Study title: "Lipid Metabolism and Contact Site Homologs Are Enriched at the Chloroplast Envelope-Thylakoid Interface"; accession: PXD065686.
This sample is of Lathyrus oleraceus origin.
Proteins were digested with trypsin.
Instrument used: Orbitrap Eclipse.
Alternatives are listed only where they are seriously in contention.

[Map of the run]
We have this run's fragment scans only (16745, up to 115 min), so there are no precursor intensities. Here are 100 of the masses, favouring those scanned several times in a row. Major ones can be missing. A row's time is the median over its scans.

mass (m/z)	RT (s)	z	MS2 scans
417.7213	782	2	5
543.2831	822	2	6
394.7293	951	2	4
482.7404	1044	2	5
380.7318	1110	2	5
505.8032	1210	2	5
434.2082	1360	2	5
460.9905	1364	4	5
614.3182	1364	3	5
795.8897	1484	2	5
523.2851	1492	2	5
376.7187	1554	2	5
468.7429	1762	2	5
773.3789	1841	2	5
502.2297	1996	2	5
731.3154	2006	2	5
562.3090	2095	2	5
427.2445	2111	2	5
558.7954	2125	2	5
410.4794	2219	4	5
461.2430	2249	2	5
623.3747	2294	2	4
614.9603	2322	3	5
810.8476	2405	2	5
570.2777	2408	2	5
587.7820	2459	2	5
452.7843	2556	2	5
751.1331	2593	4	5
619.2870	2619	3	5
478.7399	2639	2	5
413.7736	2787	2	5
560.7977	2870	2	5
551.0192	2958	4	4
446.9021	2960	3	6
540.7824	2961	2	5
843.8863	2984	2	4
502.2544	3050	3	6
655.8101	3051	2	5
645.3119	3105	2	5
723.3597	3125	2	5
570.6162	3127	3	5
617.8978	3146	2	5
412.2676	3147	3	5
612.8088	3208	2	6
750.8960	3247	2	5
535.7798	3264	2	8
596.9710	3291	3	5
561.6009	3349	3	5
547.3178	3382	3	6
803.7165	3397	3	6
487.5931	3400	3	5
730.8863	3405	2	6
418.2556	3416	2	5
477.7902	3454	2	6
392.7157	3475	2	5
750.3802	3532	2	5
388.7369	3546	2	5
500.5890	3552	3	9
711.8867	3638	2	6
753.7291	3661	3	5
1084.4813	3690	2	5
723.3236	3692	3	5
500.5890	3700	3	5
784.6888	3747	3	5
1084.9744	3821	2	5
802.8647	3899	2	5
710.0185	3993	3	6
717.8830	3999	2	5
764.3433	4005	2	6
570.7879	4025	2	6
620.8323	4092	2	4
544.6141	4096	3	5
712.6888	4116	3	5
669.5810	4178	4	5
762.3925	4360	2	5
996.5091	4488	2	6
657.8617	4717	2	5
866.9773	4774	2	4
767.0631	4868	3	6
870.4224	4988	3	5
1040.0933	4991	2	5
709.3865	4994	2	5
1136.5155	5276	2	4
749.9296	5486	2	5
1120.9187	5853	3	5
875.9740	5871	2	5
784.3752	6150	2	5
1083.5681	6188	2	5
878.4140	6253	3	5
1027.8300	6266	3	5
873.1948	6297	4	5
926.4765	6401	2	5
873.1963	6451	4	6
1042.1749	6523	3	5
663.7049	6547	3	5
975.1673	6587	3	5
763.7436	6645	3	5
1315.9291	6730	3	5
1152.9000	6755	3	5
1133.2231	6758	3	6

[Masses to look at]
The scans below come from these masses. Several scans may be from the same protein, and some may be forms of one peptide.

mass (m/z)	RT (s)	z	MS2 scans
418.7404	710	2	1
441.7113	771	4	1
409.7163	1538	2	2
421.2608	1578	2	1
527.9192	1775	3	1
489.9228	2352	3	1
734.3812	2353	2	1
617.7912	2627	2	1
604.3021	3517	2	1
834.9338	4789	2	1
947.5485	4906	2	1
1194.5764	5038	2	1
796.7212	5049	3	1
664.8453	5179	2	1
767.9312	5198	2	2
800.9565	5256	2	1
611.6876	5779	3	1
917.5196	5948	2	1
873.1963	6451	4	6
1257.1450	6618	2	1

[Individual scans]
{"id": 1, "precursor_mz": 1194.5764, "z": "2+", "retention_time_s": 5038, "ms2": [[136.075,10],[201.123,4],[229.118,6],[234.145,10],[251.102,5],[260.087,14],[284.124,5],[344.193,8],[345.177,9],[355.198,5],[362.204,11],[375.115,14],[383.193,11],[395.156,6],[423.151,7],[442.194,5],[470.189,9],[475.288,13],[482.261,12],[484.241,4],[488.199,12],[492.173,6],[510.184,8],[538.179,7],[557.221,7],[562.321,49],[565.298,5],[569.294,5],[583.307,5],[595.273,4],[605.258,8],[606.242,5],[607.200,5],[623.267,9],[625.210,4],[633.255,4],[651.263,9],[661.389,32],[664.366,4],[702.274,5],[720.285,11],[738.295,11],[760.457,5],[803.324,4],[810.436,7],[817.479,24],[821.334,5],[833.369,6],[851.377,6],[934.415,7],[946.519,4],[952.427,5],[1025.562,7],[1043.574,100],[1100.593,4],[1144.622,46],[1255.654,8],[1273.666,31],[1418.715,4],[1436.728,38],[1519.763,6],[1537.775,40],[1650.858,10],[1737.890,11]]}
Peak labels: 234.145 = y2; 362.204 = y3; 475.288 = y4; 562.321 = y5; 661.389 = y6; 760.457 = y7; 817.479 = y8; 946.519 = y9; 1043.574 = y10; 1144.622 = y11; 1273.666 = y12; 1436.728 = y13; 1537.775 = y14; 1650.858 = y15; 1737.890 = y16; 229.118 = b2; 488.199 = b5; 651.263 = b6; 738.295 = b7; 851.377 = b8; 952.427 = b9; 344.193 = y3-H2O; 345.177 = y3-NH3; 1025.562 = y10-H2O; 1255.654 = y12-H2O; 1418.715 = y13-H2O; 1519.763 = y14-H2O; 470.189 = b5-H2O; 633.255 = b6-H2O; 720.285 = b7-H2O; 833.369 = b8-H2O; 934.415 = b9-H2O; 201.123 = a2; 623.267 = a6; 251.102 = internal-YS; 260.087 = internal-DSG; 284.124 = internal-PEG; 375.115 = internal-DSGD; 383.193 = internal-PEGV; 423.151 = internal-SGDY; 482.261 = internal-PEGVV; 569.294 = internal-PEGVVS; 136.075 = imm Y
Assignment: LDSGDYSLTYETPEGVVSLQSK
Probability correct: 99%
Other contenders: none in contention

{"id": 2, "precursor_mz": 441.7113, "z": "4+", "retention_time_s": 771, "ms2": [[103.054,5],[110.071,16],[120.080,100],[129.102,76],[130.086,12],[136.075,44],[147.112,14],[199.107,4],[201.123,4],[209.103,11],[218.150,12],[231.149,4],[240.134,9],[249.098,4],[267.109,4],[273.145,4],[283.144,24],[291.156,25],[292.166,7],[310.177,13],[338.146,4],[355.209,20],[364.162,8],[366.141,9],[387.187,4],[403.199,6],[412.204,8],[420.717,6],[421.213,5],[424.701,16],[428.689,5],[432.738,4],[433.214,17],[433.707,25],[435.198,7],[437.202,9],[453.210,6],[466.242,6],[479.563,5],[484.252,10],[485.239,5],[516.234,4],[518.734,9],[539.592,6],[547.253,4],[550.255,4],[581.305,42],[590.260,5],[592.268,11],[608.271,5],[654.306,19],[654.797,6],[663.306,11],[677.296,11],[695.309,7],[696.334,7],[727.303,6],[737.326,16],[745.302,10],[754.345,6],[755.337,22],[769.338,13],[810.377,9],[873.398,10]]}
Peak labels: 147.112 = y1; 218.150 = y2; 355.209 = y3; 484.252 = y4; 581.305 = y5; 291.156 = y5^2; 696.334 = y6; 810.377 = y7; 663.306 = y11^2; 485.239 = y12^3; 539.592 = y13^3; 592.268 = b9^2; 516.234 = b12^3; 129.102 = y1-H2O; 130.086 = y1-NH3; 201.123 = y2-NH3; 466.242 = y4-H2O; 654.306 = y11-H2O^2; 654.797 = y11-NH3^2; 283.144 = a2; 209.103 = internal-HA; 249.098 = internal-EH-H2O; 267.109 = internal-EH; 292.166 = internal-YK; 338.146 = internal-EHA; 364.162 = internal-PEH; 387.187 = internal-KEE; 435.198 = internal-PEHA; 550.255 = internal-YKEE; 110.071 = imm H; 120.080 = imm F; 136.075 = imm Y
Assignment: FYKEEEKNDPEHAK
Probability correct: 99%
Other contenders: none in contention

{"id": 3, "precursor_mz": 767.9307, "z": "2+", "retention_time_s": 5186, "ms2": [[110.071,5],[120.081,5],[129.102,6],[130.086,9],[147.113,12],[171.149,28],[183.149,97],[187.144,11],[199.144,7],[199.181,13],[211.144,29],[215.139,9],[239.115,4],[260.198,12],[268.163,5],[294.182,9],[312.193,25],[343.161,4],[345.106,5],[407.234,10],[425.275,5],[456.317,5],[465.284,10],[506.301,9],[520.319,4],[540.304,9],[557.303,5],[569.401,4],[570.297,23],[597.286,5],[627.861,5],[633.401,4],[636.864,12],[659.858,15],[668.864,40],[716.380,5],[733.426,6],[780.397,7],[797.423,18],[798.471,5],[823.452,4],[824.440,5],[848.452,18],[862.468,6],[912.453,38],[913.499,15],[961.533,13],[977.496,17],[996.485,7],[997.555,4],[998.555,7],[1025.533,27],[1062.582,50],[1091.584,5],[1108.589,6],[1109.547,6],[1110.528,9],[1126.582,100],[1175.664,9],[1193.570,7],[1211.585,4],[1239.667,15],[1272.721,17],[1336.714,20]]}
Peak labels: 147.113 = y1; 260.198 = y2; 407.234 = y3; 570.297 = y4; 797.423 = y6; 912.453 = y7; 1025.533 = y8; 1126.582 = y9; 1239.667 = y10; 1336.714 = y11; 668.864 = y11^2; 199.144 = b2; 129.102 = y1-H2O; 130.086 = y1-NH3; 506.301 = y4-CH4SO; 733.426 = y6-CH4SO; 780.397 = y6-NH3; 848.452 = y7-CH4SO; 961.533 = y8-CH4SO; 1062.582 = y9-CH4SO; 1109.547 = y9-NH3; 1175.664 = y10-CH4SO; 1272.721 = y11-CH4SO; 636.864 = y11-CH4SO^2; 659.858 = y11-H2O^2; 171.149 = a2; 183.149 = internal-PI-CO; 187.144 = internal-IT-CO; 211.144 = internal-PI; 215.139 = internal-IT; 294.182 = internal-PIT-H2O; 312.193 = internal-PIT; 343.161 = internal-DQV; 425.275 = internal-PITL; 540.304 = internal-PITLD
Assignment: VVPITLDQVYM(ox)LK
Probability correct: 99%
Other contenders: none in contention

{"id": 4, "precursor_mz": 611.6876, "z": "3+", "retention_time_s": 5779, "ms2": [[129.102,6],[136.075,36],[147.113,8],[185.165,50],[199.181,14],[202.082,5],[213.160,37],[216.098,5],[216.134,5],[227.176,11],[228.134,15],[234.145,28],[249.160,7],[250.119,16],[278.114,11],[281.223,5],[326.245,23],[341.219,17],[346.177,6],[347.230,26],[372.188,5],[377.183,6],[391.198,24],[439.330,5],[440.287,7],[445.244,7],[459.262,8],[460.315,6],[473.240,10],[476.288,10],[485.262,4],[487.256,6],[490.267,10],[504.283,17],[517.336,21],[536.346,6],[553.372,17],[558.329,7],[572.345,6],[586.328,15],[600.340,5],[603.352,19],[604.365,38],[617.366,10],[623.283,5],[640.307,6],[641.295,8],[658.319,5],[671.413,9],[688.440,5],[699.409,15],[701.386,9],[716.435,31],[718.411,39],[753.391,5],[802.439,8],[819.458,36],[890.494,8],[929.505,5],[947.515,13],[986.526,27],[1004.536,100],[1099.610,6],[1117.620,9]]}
Peak labels: 147.113 = y1; 234.145 = y2; 347.230 = y3; 460.315 = y4; 517.336 = y5; 604.365 = y6; 718.411 = y7; 819.458 = y8; 890.494 = y9; 947.515 = y10; 1004.536 = y11; 1117.620 = y12; 213.160 = b2; 326.245 = b3; 439.330 = b4; 553.372 = b5; 716.435 = b6; 129.102 = y1-H2O; 216.134 = y2-H2O; 701.386 = y7-NH3; 802.439 = y8-NH3; 929.505 = y10-H2O; 986.526 = y11-H2O; 1099.610 = y12-H2O; 536.346 = b5-NH3; 699.409 = b6-NH3; 185.165 = a2; 688.440 = a6; 199.181 = internal-LL-CO; 202.082 = internal-NS; 216.098 = internal-TN; 227.176 = internal-LL; 228.134 = internal-LN; 250.119 = internal-NY-CO; 278.114 = internal-NY; 341.219 = internal-LLN; 372.188 = internal-NSGI; 391.198 = internal-LNY; 504.283 = internal-LLNY; 136.075 = imm Y
Assignment: VLLLNYIGGATNSGILSK
Probability correct: 99%
Other contenders: none in contention

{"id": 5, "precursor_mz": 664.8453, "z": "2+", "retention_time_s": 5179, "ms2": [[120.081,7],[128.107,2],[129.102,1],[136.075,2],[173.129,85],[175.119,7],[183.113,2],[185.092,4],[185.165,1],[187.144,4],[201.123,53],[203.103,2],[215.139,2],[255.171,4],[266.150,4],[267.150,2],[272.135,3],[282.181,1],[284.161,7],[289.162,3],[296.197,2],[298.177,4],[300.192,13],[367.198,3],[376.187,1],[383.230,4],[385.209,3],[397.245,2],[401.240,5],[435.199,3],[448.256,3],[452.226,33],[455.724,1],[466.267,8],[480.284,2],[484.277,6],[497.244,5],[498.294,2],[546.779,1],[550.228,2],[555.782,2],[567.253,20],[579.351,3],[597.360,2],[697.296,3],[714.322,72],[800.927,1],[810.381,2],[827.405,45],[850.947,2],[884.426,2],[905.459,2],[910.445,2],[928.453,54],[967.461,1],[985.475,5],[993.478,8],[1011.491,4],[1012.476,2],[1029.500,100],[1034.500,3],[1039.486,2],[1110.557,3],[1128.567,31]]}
Peak labels: 175.119 = y1; 289.162 = y2; 452.226 = y3; 567.253 = y4; 714.322 = y5; 827.405 = y6; 928.453 = y7; 1029.500 = y8; 1128.567 = y9; 201.123 = b2; 300.192 = b3; 401.240 = b4; 272.135 = y2-NH3; 435.199 = y3-NH3; 550.228 = y4-NH3; 697.296 = y5-NH3; 810.381 = y6-NH3; 910.445 = y7-H2O; 455.724 = y7-H2O^2; 1011.491 = y8-H2O; 1012.476 = y8-NH3; 1110.557 = y9-H2O; 555.782 = y9-H2O^2; 183.113 = b2-H2O; 282.181 = b3-H2O; 383.230 = b4-H2O; 484.277 = b5-H2O; 597.360 = b6-H2O; 173.129 = a2; 185.092 = internal-TT-H2O; 187.144 = internal-TL-CO; 203.103 = internal-TT; 215.139 = internal-TL; 376.187 = internal-LFD; 120.081 = imm F; 136.075 = imm Y
Assignment: SLVTTLFDYNR
Probability correct: 99%
Other contenders: none in contention

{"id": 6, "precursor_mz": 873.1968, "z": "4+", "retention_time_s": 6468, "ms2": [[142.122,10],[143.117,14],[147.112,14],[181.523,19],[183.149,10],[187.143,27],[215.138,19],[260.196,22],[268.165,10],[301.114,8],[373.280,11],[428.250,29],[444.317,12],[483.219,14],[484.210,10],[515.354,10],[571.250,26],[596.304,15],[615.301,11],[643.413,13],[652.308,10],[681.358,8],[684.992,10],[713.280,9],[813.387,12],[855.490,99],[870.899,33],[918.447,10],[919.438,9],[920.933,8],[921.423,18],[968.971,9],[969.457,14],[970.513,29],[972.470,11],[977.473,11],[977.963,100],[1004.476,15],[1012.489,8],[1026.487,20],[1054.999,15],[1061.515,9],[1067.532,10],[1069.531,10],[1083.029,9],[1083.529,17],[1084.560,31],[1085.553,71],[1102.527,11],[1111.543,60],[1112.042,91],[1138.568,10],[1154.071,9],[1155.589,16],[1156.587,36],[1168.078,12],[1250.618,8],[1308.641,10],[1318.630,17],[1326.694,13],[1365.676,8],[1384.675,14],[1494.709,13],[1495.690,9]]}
Peak labels: none
Assignment: no reliable match

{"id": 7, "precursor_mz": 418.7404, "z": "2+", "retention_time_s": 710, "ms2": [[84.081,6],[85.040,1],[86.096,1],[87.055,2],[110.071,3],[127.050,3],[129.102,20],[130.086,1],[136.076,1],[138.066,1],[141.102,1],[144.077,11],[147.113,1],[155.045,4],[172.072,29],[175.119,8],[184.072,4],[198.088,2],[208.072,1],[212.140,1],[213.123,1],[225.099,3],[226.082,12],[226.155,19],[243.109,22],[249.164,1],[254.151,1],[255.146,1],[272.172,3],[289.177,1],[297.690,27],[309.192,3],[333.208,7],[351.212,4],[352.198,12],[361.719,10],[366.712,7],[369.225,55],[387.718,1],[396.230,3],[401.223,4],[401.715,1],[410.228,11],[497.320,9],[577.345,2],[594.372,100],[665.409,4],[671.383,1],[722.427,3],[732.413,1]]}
Peak labels: 175.119 = y1; 272.172 = y2; 369.225 = y3; 497.320 = y4; 249.164 = y4^2; 594.372 = y5; 297.690 = y5^2; 665.409 = y6; 333.208 = y6^2; 722.427 = y7; 361.719 = y7^2; 172.072 = b2; 243.109 = b3; 255.146 = y2-NH3; 351.212 = y3-H2O; 352.198 = y3-NH3; 577.345 = y5-NH3; 289.177 = y5-NH3^2; 155.045 = b2-NH3; 225.099 = b3-H2O; 226.082 = b3-NH3; 87.055 = a1; 144.077 = a2; 410.228 = parent-NH3^2; 226.155 = internal-PK; 84.081 = imm K-NH3
Assignment: NGAPKPPR
Probability correct: 99%
Other contenders: none in contention

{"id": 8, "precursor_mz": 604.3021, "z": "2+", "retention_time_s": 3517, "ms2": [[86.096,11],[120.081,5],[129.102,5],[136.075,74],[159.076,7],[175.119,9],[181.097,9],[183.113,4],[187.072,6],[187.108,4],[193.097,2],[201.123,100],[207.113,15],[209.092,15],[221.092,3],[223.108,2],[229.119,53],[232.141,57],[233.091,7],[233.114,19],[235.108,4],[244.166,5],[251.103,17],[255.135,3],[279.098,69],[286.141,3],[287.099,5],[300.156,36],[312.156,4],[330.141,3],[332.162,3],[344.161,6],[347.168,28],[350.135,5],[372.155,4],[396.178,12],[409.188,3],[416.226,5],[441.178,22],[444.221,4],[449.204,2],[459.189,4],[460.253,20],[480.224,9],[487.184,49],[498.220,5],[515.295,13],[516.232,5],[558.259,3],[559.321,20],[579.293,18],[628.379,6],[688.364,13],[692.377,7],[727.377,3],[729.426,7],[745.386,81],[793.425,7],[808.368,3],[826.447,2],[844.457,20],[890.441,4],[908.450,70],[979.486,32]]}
Peak labels: 175.119 = y1; 409.188 = y3; 480.224 = y4; 579.293 = y5; 692.377 = y6; 793.425 = y7; 908.450 = y8; 187.072 = b2; 300.156 = b3; 516.232 = b5; 416.226 = y4-CH4SO; 515.295 = y5-CH4SO; 628.379 = y6-CH4SO; 729.426 = y7-CH4SO; 844.457 = y8-CH4SO; 890.441 = y8-H2O; 498.220 = b5-H2O; 159.076 = a2; 86.096 = imm L/I
Assignment: DAIDTIVASM(ox)R
Probability correct: 99%
Other contenders: none in contention

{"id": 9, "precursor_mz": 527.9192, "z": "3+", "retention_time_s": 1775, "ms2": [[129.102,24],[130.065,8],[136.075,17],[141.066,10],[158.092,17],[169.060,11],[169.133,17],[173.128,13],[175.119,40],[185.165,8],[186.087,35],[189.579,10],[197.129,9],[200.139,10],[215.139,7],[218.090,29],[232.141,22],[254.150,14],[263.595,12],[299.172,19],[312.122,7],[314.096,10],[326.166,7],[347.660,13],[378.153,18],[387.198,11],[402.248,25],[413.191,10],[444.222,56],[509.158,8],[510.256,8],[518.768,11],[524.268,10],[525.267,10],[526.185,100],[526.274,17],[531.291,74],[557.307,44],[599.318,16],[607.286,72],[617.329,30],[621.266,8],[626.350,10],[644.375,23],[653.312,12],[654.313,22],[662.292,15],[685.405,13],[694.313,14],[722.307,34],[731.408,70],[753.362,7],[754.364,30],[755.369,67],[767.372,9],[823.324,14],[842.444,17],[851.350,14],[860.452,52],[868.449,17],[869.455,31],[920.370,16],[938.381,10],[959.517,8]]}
Peak labels: 175.119 = y1; 402.248 = y3; 531.291 = y4; 644.375 = y5; 731.408 = y6; 860.452 = y7; 959.517 = y8; 557.307 = y10^2; 526.185 = b5; 263.595 = b5^2; 312.122 = b6^2; 722.307 = b7; 851.350 = b8; 938.381 = b9; 158.092 = y1-NH3; 842.444 = y7-H2O; 509.158 = b5-NH3; 920.370 = b9-H2O; 694.313 = a7; 169.133 = internal-PV-CO; 197.129 = internal-PV; 254.150 = internal-GPV
Assignment: HGNC(cam)GPVESIEVQR
Probability correct: 99%
Other contenders: none in contention

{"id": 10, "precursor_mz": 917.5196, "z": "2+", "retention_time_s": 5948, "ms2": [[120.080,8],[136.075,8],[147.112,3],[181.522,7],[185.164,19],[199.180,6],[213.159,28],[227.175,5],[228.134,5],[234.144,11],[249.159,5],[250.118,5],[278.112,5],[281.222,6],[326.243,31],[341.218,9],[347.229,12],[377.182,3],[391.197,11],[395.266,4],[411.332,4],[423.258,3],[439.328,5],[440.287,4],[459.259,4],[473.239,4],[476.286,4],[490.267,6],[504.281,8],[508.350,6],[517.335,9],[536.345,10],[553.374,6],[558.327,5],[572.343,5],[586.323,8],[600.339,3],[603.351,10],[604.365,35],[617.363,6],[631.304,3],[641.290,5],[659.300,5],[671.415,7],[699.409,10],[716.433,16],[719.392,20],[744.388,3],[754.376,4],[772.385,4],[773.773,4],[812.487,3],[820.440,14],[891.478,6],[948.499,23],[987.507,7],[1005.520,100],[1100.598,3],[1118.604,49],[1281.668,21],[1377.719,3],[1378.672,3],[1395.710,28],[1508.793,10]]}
Compared with scan 4, the neutral mass is about 0.98 Da heavier. Recurring here: that scan's b4, b5, b6, y1, y2, y3, y5 and y6. Shifted by that mass: that scan's y7 to 719.392, y8 to 820.440, y9 to 891.478, y10 to 948.499, y11 to 1005.520.
Peak labels: 147.112 = y1; 234.144 = y2; 347.229 = y3; 517.335 = y5; 604.365 = y6; 719.392 = y7; 820.440 = y8; 891.478 = y9; 948.499 = y10; 1005.520 = y11; 1118.604 = y12; 1281.668 = y13; 1395.710 = y14; 1508.793 = y15; 213.159 = b2; 326.243 = b3; 439.328 = b4; 553.374 = b5; 716.433 = b6; 987.507 = y11-H2O; 1100.598 = y12-H2O; 1378.672 = y14-NH3; 536.345 = b5-NH3; 699.409 = b6-NH3; 812.487 = b7-NH3; 185.164 = a2; 411.332 = a4; 199.180 = internal-LL-CO; 227.175 = internal-LL; 228.134 = internal-LN; 250.118 = internal-NY-CO; 278.112 = internal-NY; 341.218 = internal-LLN; 391.197 = internal-LNY; 504.281 = internal-LLNY; 136.075 = imm Y
Assignment: VLLLNYIGGATN(deam)SGILSK
Probability correct: 99%
Other contenders: none in contention

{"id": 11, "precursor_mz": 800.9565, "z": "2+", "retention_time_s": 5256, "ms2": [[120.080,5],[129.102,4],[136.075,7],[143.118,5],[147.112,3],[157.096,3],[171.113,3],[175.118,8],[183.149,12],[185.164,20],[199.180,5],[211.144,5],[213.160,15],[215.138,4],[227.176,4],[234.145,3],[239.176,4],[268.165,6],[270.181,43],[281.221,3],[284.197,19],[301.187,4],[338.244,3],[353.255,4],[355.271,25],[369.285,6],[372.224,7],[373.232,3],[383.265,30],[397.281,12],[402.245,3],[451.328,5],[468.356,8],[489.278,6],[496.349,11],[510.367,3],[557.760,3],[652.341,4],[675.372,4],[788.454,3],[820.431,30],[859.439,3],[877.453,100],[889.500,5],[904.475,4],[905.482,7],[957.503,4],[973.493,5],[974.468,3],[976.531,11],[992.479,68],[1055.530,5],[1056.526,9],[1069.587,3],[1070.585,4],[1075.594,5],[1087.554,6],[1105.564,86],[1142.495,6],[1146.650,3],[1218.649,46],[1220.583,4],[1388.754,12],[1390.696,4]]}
Peak labels: 175.118 = y1; 402.245 = y4; 489.278 = y5; 652.341 = y6; 820.431 = y8; 877.453 = y9; 992.479 = y10; 1105.564 = y11; 1218.649 = y12; 1388.754 = y14; 213.160 = b2; 270.181 = b3; 383.265 = b4; 496.349 = b5; 859.439 = y9-H2O; 974.468 = y10-H2O; 1087.554 = y11-H2O; 185.164 = a2; 355.271 = a4; 468.356 = a5; 129.102 = internal-GV-CO; 143.118 = internal-LG-CO; 157.096 = internal-GV; 171.113 = internal-LG; 199.180 = internal-LI-CO; 227.176 = internal-LI; 284.197 = internal-LGL; 397.281 = internal-LGLI; 136.075 = imm Y
Assignment: VLGLILDGPAYSAGVR
Probability correct: 99%
Other contenders: none in contention

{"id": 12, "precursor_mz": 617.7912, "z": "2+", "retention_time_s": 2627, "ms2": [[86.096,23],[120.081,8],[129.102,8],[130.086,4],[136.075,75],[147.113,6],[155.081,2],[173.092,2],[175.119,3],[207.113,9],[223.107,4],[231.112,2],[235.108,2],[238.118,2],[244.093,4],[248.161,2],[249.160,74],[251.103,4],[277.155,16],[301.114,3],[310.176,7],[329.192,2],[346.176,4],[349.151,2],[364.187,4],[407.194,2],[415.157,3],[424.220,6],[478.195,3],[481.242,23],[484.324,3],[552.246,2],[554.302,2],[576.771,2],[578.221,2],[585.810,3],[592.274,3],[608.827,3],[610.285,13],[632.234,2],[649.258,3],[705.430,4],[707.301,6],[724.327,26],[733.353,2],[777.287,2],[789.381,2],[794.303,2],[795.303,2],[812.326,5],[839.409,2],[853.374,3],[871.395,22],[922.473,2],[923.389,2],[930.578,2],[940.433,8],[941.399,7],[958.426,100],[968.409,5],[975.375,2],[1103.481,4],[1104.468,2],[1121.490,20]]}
Peak labels: 147.113 = y1; 310.176 = y2; 424.220 = y3; 481.242 = y4; 610.285 = y5; 724.327 = y6; 871.395 = y7; 958.426 = y8; 1121.490 = y9; 277.155 = b2; 364.187 = b3; 129.102 = y1-H2O; 130.086 = y1-NH3; 407.194 = y3-NH3; 592.274 = y5-H2O; 707.301 = y6-NH3; 941.399 = y8-NH3; 1103.481 = y9-H2O; 1104.468 = y9-NH3; 552.246 = y9-H2O^2; 346.176 = b3-H2O; 249.160 = a2; 207.113 = internal-SF-CO; 223.107 = internal-YS-CO; 235.108 = internal-SF; 244.093 = internal-NE; 251.103 = internal-YS; 301.114 = internal-NEG; 349.151 = internal-SFN; 415.157 = internal-NEGN; 478.195 = internal-SFNE; 86.096 = imm L/I; 120.081 = imm F; 136.075 = imm Y
Assignment: IYSFNEGNYK
Probability correct: 99%
Other contenders: none in contention

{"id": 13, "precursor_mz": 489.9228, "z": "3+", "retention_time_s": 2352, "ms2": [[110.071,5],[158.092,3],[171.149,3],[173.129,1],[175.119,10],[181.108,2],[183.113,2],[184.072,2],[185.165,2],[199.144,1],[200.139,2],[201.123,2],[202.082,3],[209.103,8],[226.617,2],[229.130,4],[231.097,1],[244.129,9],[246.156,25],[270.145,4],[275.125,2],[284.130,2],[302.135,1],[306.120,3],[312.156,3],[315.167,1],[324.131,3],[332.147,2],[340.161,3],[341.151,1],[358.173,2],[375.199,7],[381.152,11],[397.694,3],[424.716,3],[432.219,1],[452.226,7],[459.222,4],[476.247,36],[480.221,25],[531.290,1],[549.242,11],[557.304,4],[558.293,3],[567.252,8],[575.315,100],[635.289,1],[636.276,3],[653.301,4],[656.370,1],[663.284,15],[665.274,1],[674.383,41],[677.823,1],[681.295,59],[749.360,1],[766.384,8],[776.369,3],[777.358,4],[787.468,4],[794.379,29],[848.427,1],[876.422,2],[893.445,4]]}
Peak labels: 175.119 = y1; 246.156 = y2; 375.199 = y3; 476.247 = y4; 575.315 = y5; 674.383 = y6; 787.468 = y7; 209.103 = b2; 324.131 = b3; 381.152 = b4; 480.221 = b5; 567.252 = b6; 284.130 = b6^2; 681.295 = b7; 341.151 = b7^2; 794.379 = b8; 397.694 = b8^2; 893.445 = b9; 158.092 = y1-NH3; 229.130 = y2-NH3; 358.173 = y3-NH3; 459.222 = y4-NH3; 557.304 = y5-H2O; 558.293 = y5-NH3; 656.370 = y6-H2O; 306.120 = b3-H2O; 549.242 = b6-H2O; 275.125 = b6-H2O^2; 663.284 = b7-H2O; 332.147 = b7-H2O^2; 776.369 = b8-H2O; 777.358 = b8-NH3; 876.422 = b9-NH3; 181.108 = a2; 452.226 = a5; 653.301 = a7; 766.384 = a8; 171.149 = internal-VV-CO; 173.129 = internal-VT-CO; 183.113 = internal-VT-H2O; 184.072 = internal-SN-H2O; 199.144 = internal-VV; 201.123 = internal-VT; 202.082 = internal-SN; 231.097 = internal-TE; 244.129 = internal-GVS; 302.135 = internal-TEA; 315.167 = internal-SNL; 110.071 = imm H
Assignment: HADGVSNLVVTEAR
Probability correct: 99%
Other contenders: none in contention

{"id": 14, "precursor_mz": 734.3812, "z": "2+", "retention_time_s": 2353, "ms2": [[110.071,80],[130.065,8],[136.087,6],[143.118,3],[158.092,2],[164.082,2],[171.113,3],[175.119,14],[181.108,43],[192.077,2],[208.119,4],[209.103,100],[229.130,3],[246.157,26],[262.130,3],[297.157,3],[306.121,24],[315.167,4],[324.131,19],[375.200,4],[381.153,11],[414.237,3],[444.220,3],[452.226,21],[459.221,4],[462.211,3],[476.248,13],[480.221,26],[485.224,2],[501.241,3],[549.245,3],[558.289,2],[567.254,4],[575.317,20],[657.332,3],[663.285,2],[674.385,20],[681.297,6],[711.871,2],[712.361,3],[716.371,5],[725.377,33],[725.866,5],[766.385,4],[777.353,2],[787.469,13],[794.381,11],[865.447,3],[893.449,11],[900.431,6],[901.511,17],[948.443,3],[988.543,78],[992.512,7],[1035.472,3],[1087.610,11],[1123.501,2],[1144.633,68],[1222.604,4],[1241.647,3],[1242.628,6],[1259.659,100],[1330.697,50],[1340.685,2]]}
Same neutral mass as scan 13, at another charge and at about the same time. The peaks in common include that scan's b9, y1, y2, y3, y4, y5, y6 and y7.
Peak labels: 175.119 = y1; 246.157 = y2; 375.200 = y3; 476.248 = y4; 575.317 = y5; 674.385 = y6; 787.469 = y7; 901.511 = y8; 988.543 = y9; 1087.610 = y10; 1144.633 = y11; 1259.659 = y12; 1330.697 = y13; 209.103 = b2; 324.131 = b3; 381.153 = b4; 480.221 = b5; 567.254 = b6; 681.297 = b7; 794.381 = b8; 893.449 = b9; 992.512 = b10; 1222.604 = b12; 158.092 = y1-NH3; 229.130 = y2-NH3; 459.221 = y4-NH3; 558.289 = y5-NH3; 1241.647 = y12-H2O; 1242.628 = y12-NH3; 306.121 = b3-H2O; 462.211 = b5-H2O; 549.245 = b6-H2O; 663.285 = b7-H2O; 777.353 = b8-NH3; 181.108 = a2; 452.226 = a5; 766.385 = a8; 725.377 = parent-H2O^2; 725.866 = parent-NH3^2; 297.157 = internal-SNL-H2O; 315.167 = internal-SNL; 414.237 = internal-VSNL; 110.071 = imm H
Assignment: HADGVSNLVVTEAR
Probability correct: 99%
Other contenders: none in contention

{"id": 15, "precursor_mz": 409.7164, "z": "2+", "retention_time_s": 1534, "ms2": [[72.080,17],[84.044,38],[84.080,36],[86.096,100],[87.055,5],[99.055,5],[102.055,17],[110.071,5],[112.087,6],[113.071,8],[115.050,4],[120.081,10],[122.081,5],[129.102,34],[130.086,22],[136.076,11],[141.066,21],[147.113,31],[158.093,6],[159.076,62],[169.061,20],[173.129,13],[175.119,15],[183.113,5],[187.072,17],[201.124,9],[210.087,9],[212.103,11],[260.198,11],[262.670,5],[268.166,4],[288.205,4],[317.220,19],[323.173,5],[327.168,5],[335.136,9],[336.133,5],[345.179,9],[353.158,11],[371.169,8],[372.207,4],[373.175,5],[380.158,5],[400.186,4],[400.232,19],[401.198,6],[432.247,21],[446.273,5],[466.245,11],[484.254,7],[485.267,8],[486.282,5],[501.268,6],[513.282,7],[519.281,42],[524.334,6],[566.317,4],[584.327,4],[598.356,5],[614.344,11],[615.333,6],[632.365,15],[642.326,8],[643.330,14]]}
Peak labels: 147.113 = y1; 317.220 = y3; 432.247 = y4; 519.281 = y5; 632.365 = y6; 187.072 = b2; 129.102 = y1-H2O; 130.086 = y1-NH3; 501.268 = y5-H2O; 615.333 = y6-NH3; 169.061 = b2-H2O; 102.055 = a1; 159.076 = a2; 173.129 = internal-LS-CO; 183.113 = internal-LS-H2O; 201.124 = internal-LS; 373.175 = internal-GLSD; 72.080 = imm V; 84.044 = imm E-H2O; 84.080 = imm K-NH3; 86.096 = imm L/I
Assignment: EGLSDAVK
Probability correct: 95%
Other contenders: none in contention

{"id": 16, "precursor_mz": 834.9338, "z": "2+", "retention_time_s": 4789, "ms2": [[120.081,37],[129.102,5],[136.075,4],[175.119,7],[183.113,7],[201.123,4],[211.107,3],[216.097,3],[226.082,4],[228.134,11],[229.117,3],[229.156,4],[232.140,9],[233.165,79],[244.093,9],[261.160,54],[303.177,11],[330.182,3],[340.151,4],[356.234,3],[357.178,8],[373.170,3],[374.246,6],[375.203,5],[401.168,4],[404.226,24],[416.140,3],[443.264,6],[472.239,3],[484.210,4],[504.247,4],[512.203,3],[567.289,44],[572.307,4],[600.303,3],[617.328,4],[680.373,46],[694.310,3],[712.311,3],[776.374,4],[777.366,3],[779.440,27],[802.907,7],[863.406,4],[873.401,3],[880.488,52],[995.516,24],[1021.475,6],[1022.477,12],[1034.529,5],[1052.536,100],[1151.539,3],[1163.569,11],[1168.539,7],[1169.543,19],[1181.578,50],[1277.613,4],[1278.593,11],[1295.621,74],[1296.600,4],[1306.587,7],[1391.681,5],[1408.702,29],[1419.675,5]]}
Peak labels: 175.119 = y1; 232.140 = y2; 303.177 = y3; 404.226 = y4; 567.289 = y5; 680.373 = y6; 779.440 = y7; 880.488 = y8; 995.516 = y9; 1052.536 = y10; 1181.578 = y11; 1295.621 = y12; 1408.702 = y13; 261.160 = b2; 374.246 = b3; 617.328 = b5; 1034.529 = y10-H2O; 1163.569 = y11-H2O; 1277.613 = y12-H2O; 1278.593 = y12-NH3; 1391.681 = y13-NH3; 356.234 = b3-H2O; 600.303 = b5-NH3; 873.401 = b8-NH3; 233.165 = a2; 183.113 = internal-TV-H2O; 201.123 = internal-TV; 216.097 = internal-NE-CO; 226.082 = internal-NE-H2O; 228.134 = internal-LN; 244.093 = internal-NE; 357.178 = internal-LNE; 373.170 = internal-GDTV; 375.203 = internal-FLN; 416.140 = internal-NEGD; 504.247 = internal-FLNE; 120.081 = imm F; 136.075 = imm Y
Assignment: LFLNEGDTVIYTAGR
Probability correct: 99%
Other contenders: none in contention

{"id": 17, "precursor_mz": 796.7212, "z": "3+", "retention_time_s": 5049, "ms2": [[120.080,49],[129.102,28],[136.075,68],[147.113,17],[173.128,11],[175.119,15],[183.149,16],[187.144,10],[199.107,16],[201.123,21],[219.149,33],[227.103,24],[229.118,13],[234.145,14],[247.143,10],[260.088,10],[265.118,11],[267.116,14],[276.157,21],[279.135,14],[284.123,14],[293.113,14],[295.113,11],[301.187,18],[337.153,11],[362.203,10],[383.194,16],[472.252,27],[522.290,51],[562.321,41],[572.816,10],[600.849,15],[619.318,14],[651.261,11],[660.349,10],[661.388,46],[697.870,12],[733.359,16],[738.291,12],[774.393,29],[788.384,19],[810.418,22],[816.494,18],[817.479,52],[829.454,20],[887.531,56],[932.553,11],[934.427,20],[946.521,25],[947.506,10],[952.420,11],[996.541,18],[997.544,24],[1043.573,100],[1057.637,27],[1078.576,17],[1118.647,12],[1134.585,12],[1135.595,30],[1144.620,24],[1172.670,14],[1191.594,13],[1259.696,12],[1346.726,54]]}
The same neutral mass as scan 1, at another charge and at about the same time. Shared peaks include scan 1's y2, y3, y5, y6, y8, y9, y10 and y11.
Peak labels: 147.113 = y1; 234.145 = y2; 362.203 = y3; 562.321 = y5; 661.388 = y6; 817.479 = y8; 946.521 = y9; 1043.573 = y10; 522.290 = y10^2; 1144.620 = y11; 572.816 = y11^2; 229.118 = b2; 651.261 = b6; 738.291 = b7; 952.420 = b9; 129.102 = y1-H2O; 201.123 = a2; 260.088 = internal-DSG; 284.123 = internal-PEG; 383.194 = internal-PEGV; 136.075 = imm Y
Assignment: LDSGDYSLTYETPEGVVSLQSK
Probability correct: 99%
Other contenders: none in contention

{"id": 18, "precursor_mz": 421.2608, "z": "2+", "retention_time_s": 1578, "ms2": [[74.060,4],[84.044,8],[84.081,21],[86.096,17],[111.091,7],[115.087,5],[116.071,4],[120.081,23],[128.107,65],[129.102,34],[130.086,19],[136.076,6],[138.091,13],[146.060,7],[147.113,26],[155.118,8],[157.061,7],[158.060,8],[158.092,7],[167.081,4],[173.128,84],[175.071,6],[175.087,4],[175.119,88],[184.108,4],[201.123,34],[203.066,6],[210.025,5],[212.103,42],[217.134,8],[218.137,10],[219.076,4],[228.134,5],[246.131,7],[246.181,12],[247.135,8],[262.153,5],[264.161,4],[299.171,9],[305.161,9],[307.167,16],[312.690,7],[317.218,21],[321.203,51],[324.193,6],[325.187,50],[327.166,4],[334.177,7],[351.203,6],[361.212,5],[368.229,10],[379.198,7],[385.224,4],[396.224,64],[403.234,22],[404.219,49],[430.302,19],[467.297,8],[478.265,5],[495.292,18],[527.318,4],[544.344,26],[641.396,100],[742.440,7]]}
Peak labels: 147.113 = y1; 246.181 = y2; 317.218 = y3; 430.302 = y4; 544.344 = y5; 641.396 = y6; 321.203 = y6^2; 742.440 = y7; 201.123 = b2; 129.102 = y1-H2O; 130.086 = y1-NH3; 527.318 = y5-NH3; 264.161 = y5-NH3^2; 312.690 = y6-NH3^2; 173.128 = a2; 299.171 = internal-NLA; 325.187 = internal-PNL; 396.224 = internal-PNLA; 495.292 = internal-PNLAV; 74.060 = imm T; 84.081 = imm K-NH3; 86.096 = imm L/I
Assignment: VTPNLAVK
Probability correct: 99%
Other contenders: none in contention

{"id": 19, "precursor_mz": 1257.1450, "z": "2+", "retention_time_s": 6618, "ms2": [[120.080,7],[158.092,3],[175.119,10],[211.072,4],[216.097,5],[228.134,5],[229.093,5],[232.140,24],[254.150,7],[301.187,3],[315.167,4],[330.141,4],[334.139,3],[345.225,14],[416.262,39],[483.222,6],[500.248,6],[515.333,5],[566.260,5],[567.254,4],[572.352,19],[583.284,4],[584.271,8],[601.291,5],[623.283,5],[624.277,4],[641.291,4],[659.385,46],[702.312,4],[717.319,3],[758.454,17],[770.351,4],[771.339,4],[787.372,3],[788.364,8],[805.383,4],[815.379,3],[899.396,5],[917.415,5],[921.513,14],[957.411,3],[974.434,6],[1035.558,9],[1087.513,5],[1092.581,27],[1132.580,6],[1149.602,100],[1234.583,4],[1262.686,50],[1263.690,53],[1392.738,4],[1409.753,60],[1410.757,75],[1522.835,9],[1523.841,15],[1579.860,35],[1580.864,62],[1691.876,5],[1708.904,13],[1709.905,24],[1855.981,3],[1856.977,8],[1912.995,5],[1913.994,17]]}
Peak labels: 175.119 = y1; 232.140 = y2; 345.225 = y3; 416.262 = y4; 515.333 = y5; 572.352 = y6; 659.385 = y7; 758.454 = y8; 921.513 = y9; 1035.558 = y10; 1092.581 = y11; 1149.602 = y12; 1262.686 = y13; 1409.753 = y14; 1522.835 = y15; 1579.860 = y16; 1708.904 = y17; 1855.981 = y18; 1912.995 = y19; 500.248 = b5; 601.291 = b6; 805.383 = b8; 158.092 = y1-NH3; 1132.580 = y12-NH3; 1392.738 = y14-NH3; 1691.876 = y17-NH3; 254.150 = b3-H2O; 483.222 = b5-NH3; 583.284 = b6-H2O; 584.271 = b6-NH3; 641.291 = b7-NH3; 787.372 = b8-H2O; 788.364 = b8-NH3; 1087.513 = b11-NH3; 1234.583 = b12-NH3; 216.097 = internal-NT; 228.134 = internal-LN; 229.093 = internal-NN; 315.167 = internal-SLN; 330.141 = internal-NNT; 334.139 = internal-GFE; 120.080 = imm F; 1263.690 = y13+i; 1410.757 = y14+i; 1523.841 = y15+i; 1580.864 = y16+i; 1709.905 = y17+i
Assignment: ASLNNTGFEGLFLGGNYVSGVALGR
Probability correct: 99%
Other contenders: none in contention

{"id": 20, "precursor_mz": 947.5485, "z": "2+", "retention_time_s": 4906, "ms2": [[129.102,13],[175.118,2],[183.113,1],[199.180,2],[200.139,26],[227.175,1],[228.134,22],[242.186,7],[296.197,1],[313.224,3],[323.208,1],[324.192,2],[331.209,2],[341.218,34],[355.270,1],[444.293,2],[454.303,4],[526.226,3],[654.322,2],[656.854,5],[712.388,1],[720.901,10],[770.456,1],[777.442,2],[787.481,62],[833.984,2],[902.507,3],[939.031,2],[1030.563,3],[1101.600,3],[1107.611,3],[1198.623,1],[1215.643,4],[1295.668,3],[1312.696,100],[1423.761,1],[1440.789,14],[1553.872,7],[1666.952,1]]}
Peak labels: 175.118 = y1; 331.209 = y3; 444.293 = y4; 787.481 = y7; 902.507 = y8; 1030.563 = y9; 1101.600 = y10; 1215.643 = y11; 1312.696 = y12; 656.854 = y12^2; 1440.789 = y13; 720.901 = y13^2; 1553.872 = y14; 777.442 = y14^2; 1666.952 = y15; 833.984 = y15^2; 228.134 = b2; 341.218 = b3; 454.303 = b4; 1107.611 = b10; 770.456 = y7-NH3; 1198.623 = y11-NH3; 1295.668 = y12-NH3; 1423.761 = y13-NH3; 712.388 = y13-NH3^2; 323.208 = b3-H2O; 324.192 = b3-NH3; 200.139 = a2; 313.224 = a3; 939.031 = parent-NH3^2; 199.180 = internal-IL-CO; 227.175 = internal-IL; 242.186 = internal-LK; 355.270 = internal-LLK; 526.226 = internal-PNAQD
Assignment: NILLKPNAQDPFVLGVR
Probability correct: 99%
Other contenders: none in contention

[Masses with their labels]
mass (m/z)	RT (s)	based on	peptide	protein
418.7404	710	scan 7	NGAPKPPR	Protoporphyrinogen oxidase (A0A9D5A5Z7)
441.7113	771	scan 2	FYKEEEKNDPEHAK	Phosphoglycerate kinase (A0A9D5B9J8)
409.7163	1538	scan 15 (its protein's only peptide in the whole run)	EGLSDAVK	F-box domain-containing protein (A0A9D5AGD7) (rests on one peptide)
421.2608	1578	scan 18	VTPNLAVK	rps7
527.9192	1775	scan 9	HGNC(cam)GPVESIEVQR	C-terminal processing peptidase (A0A9D4VIZ7)
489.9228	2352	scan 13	HADGVSNLVVTEAR	Protoporphyrinogen oxidase (A0A9D5A5Z7)
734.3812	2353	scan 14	HADGVSNLVVTEAR	Protoporphyrinogen oxidase (A0A9D5A5Z7)
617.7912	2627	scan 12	IYSFNEGNYK	FBP
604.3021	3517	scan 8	DAIDTIVASM(ox)R	argininosuccinate lyase (A0A9D5AG87)
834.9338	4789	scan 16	LFLNEGDTVIYTAGR	C-terminal processing peptidase (A0A9D4VIZ7)
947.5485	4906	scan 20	NILLKPNAQDPFVLGVR	Protoporphyrinogen oxidase (A0A9D5A5Z7)
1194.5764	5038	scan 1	LDSGDYSLTYETPEGVVSLQSK	Protoporphyrinogen oxidase (A0A9D5A5Z7)
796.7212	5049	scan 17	LDSGDYSLTYETPEGVVSLQSK	Protoporphyrinogen oxidase (A0A9D5A5Z7)
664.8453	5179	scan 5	SLVTTLFDYNR	ycf1
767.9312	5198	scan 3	VVPITLDQVYM(ox)LK	TIC22
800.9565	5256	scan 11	VLGLILDGPAYSAGVR	C-terminal processing peptidase (A0A9D4VIZ7)
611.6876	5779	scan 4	VLLLNYIGGATNSGILSK	Protoporphyrinogen oxidase (A0A9D5A5Z7)
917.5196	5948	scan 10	VLLLNYIGGATN(deam)SGILSK	Protoporphyrinogen oxidase (A0A9D5A5Z7)
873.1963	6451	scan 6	not assigned	-
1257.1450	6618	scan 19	ASLNNTGFEGLFLGGNYVSGVALGR	Protoporphyrinogen oxidase (A0A9D5A5Z7)

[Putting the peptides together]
- Scans 1, 4, 7, 10, 13, 14, 17, 19 and 20: 6 peptides of Protoporphyrinogen oxidase (KIW84_064321, A0A9D5A5Z7). These scans cover residues 87-100, 265-272, 318-339, 429-446, 461-477 and 499-523 of its 550 residues.
- Scans 9, 11 and 16: 3 peptides of C-terminal processing peptidase (KIW84_071701, A0A9D4VIZ7). These scans cover residues 195-210, 249-262 and 336-350 of its 466 residues.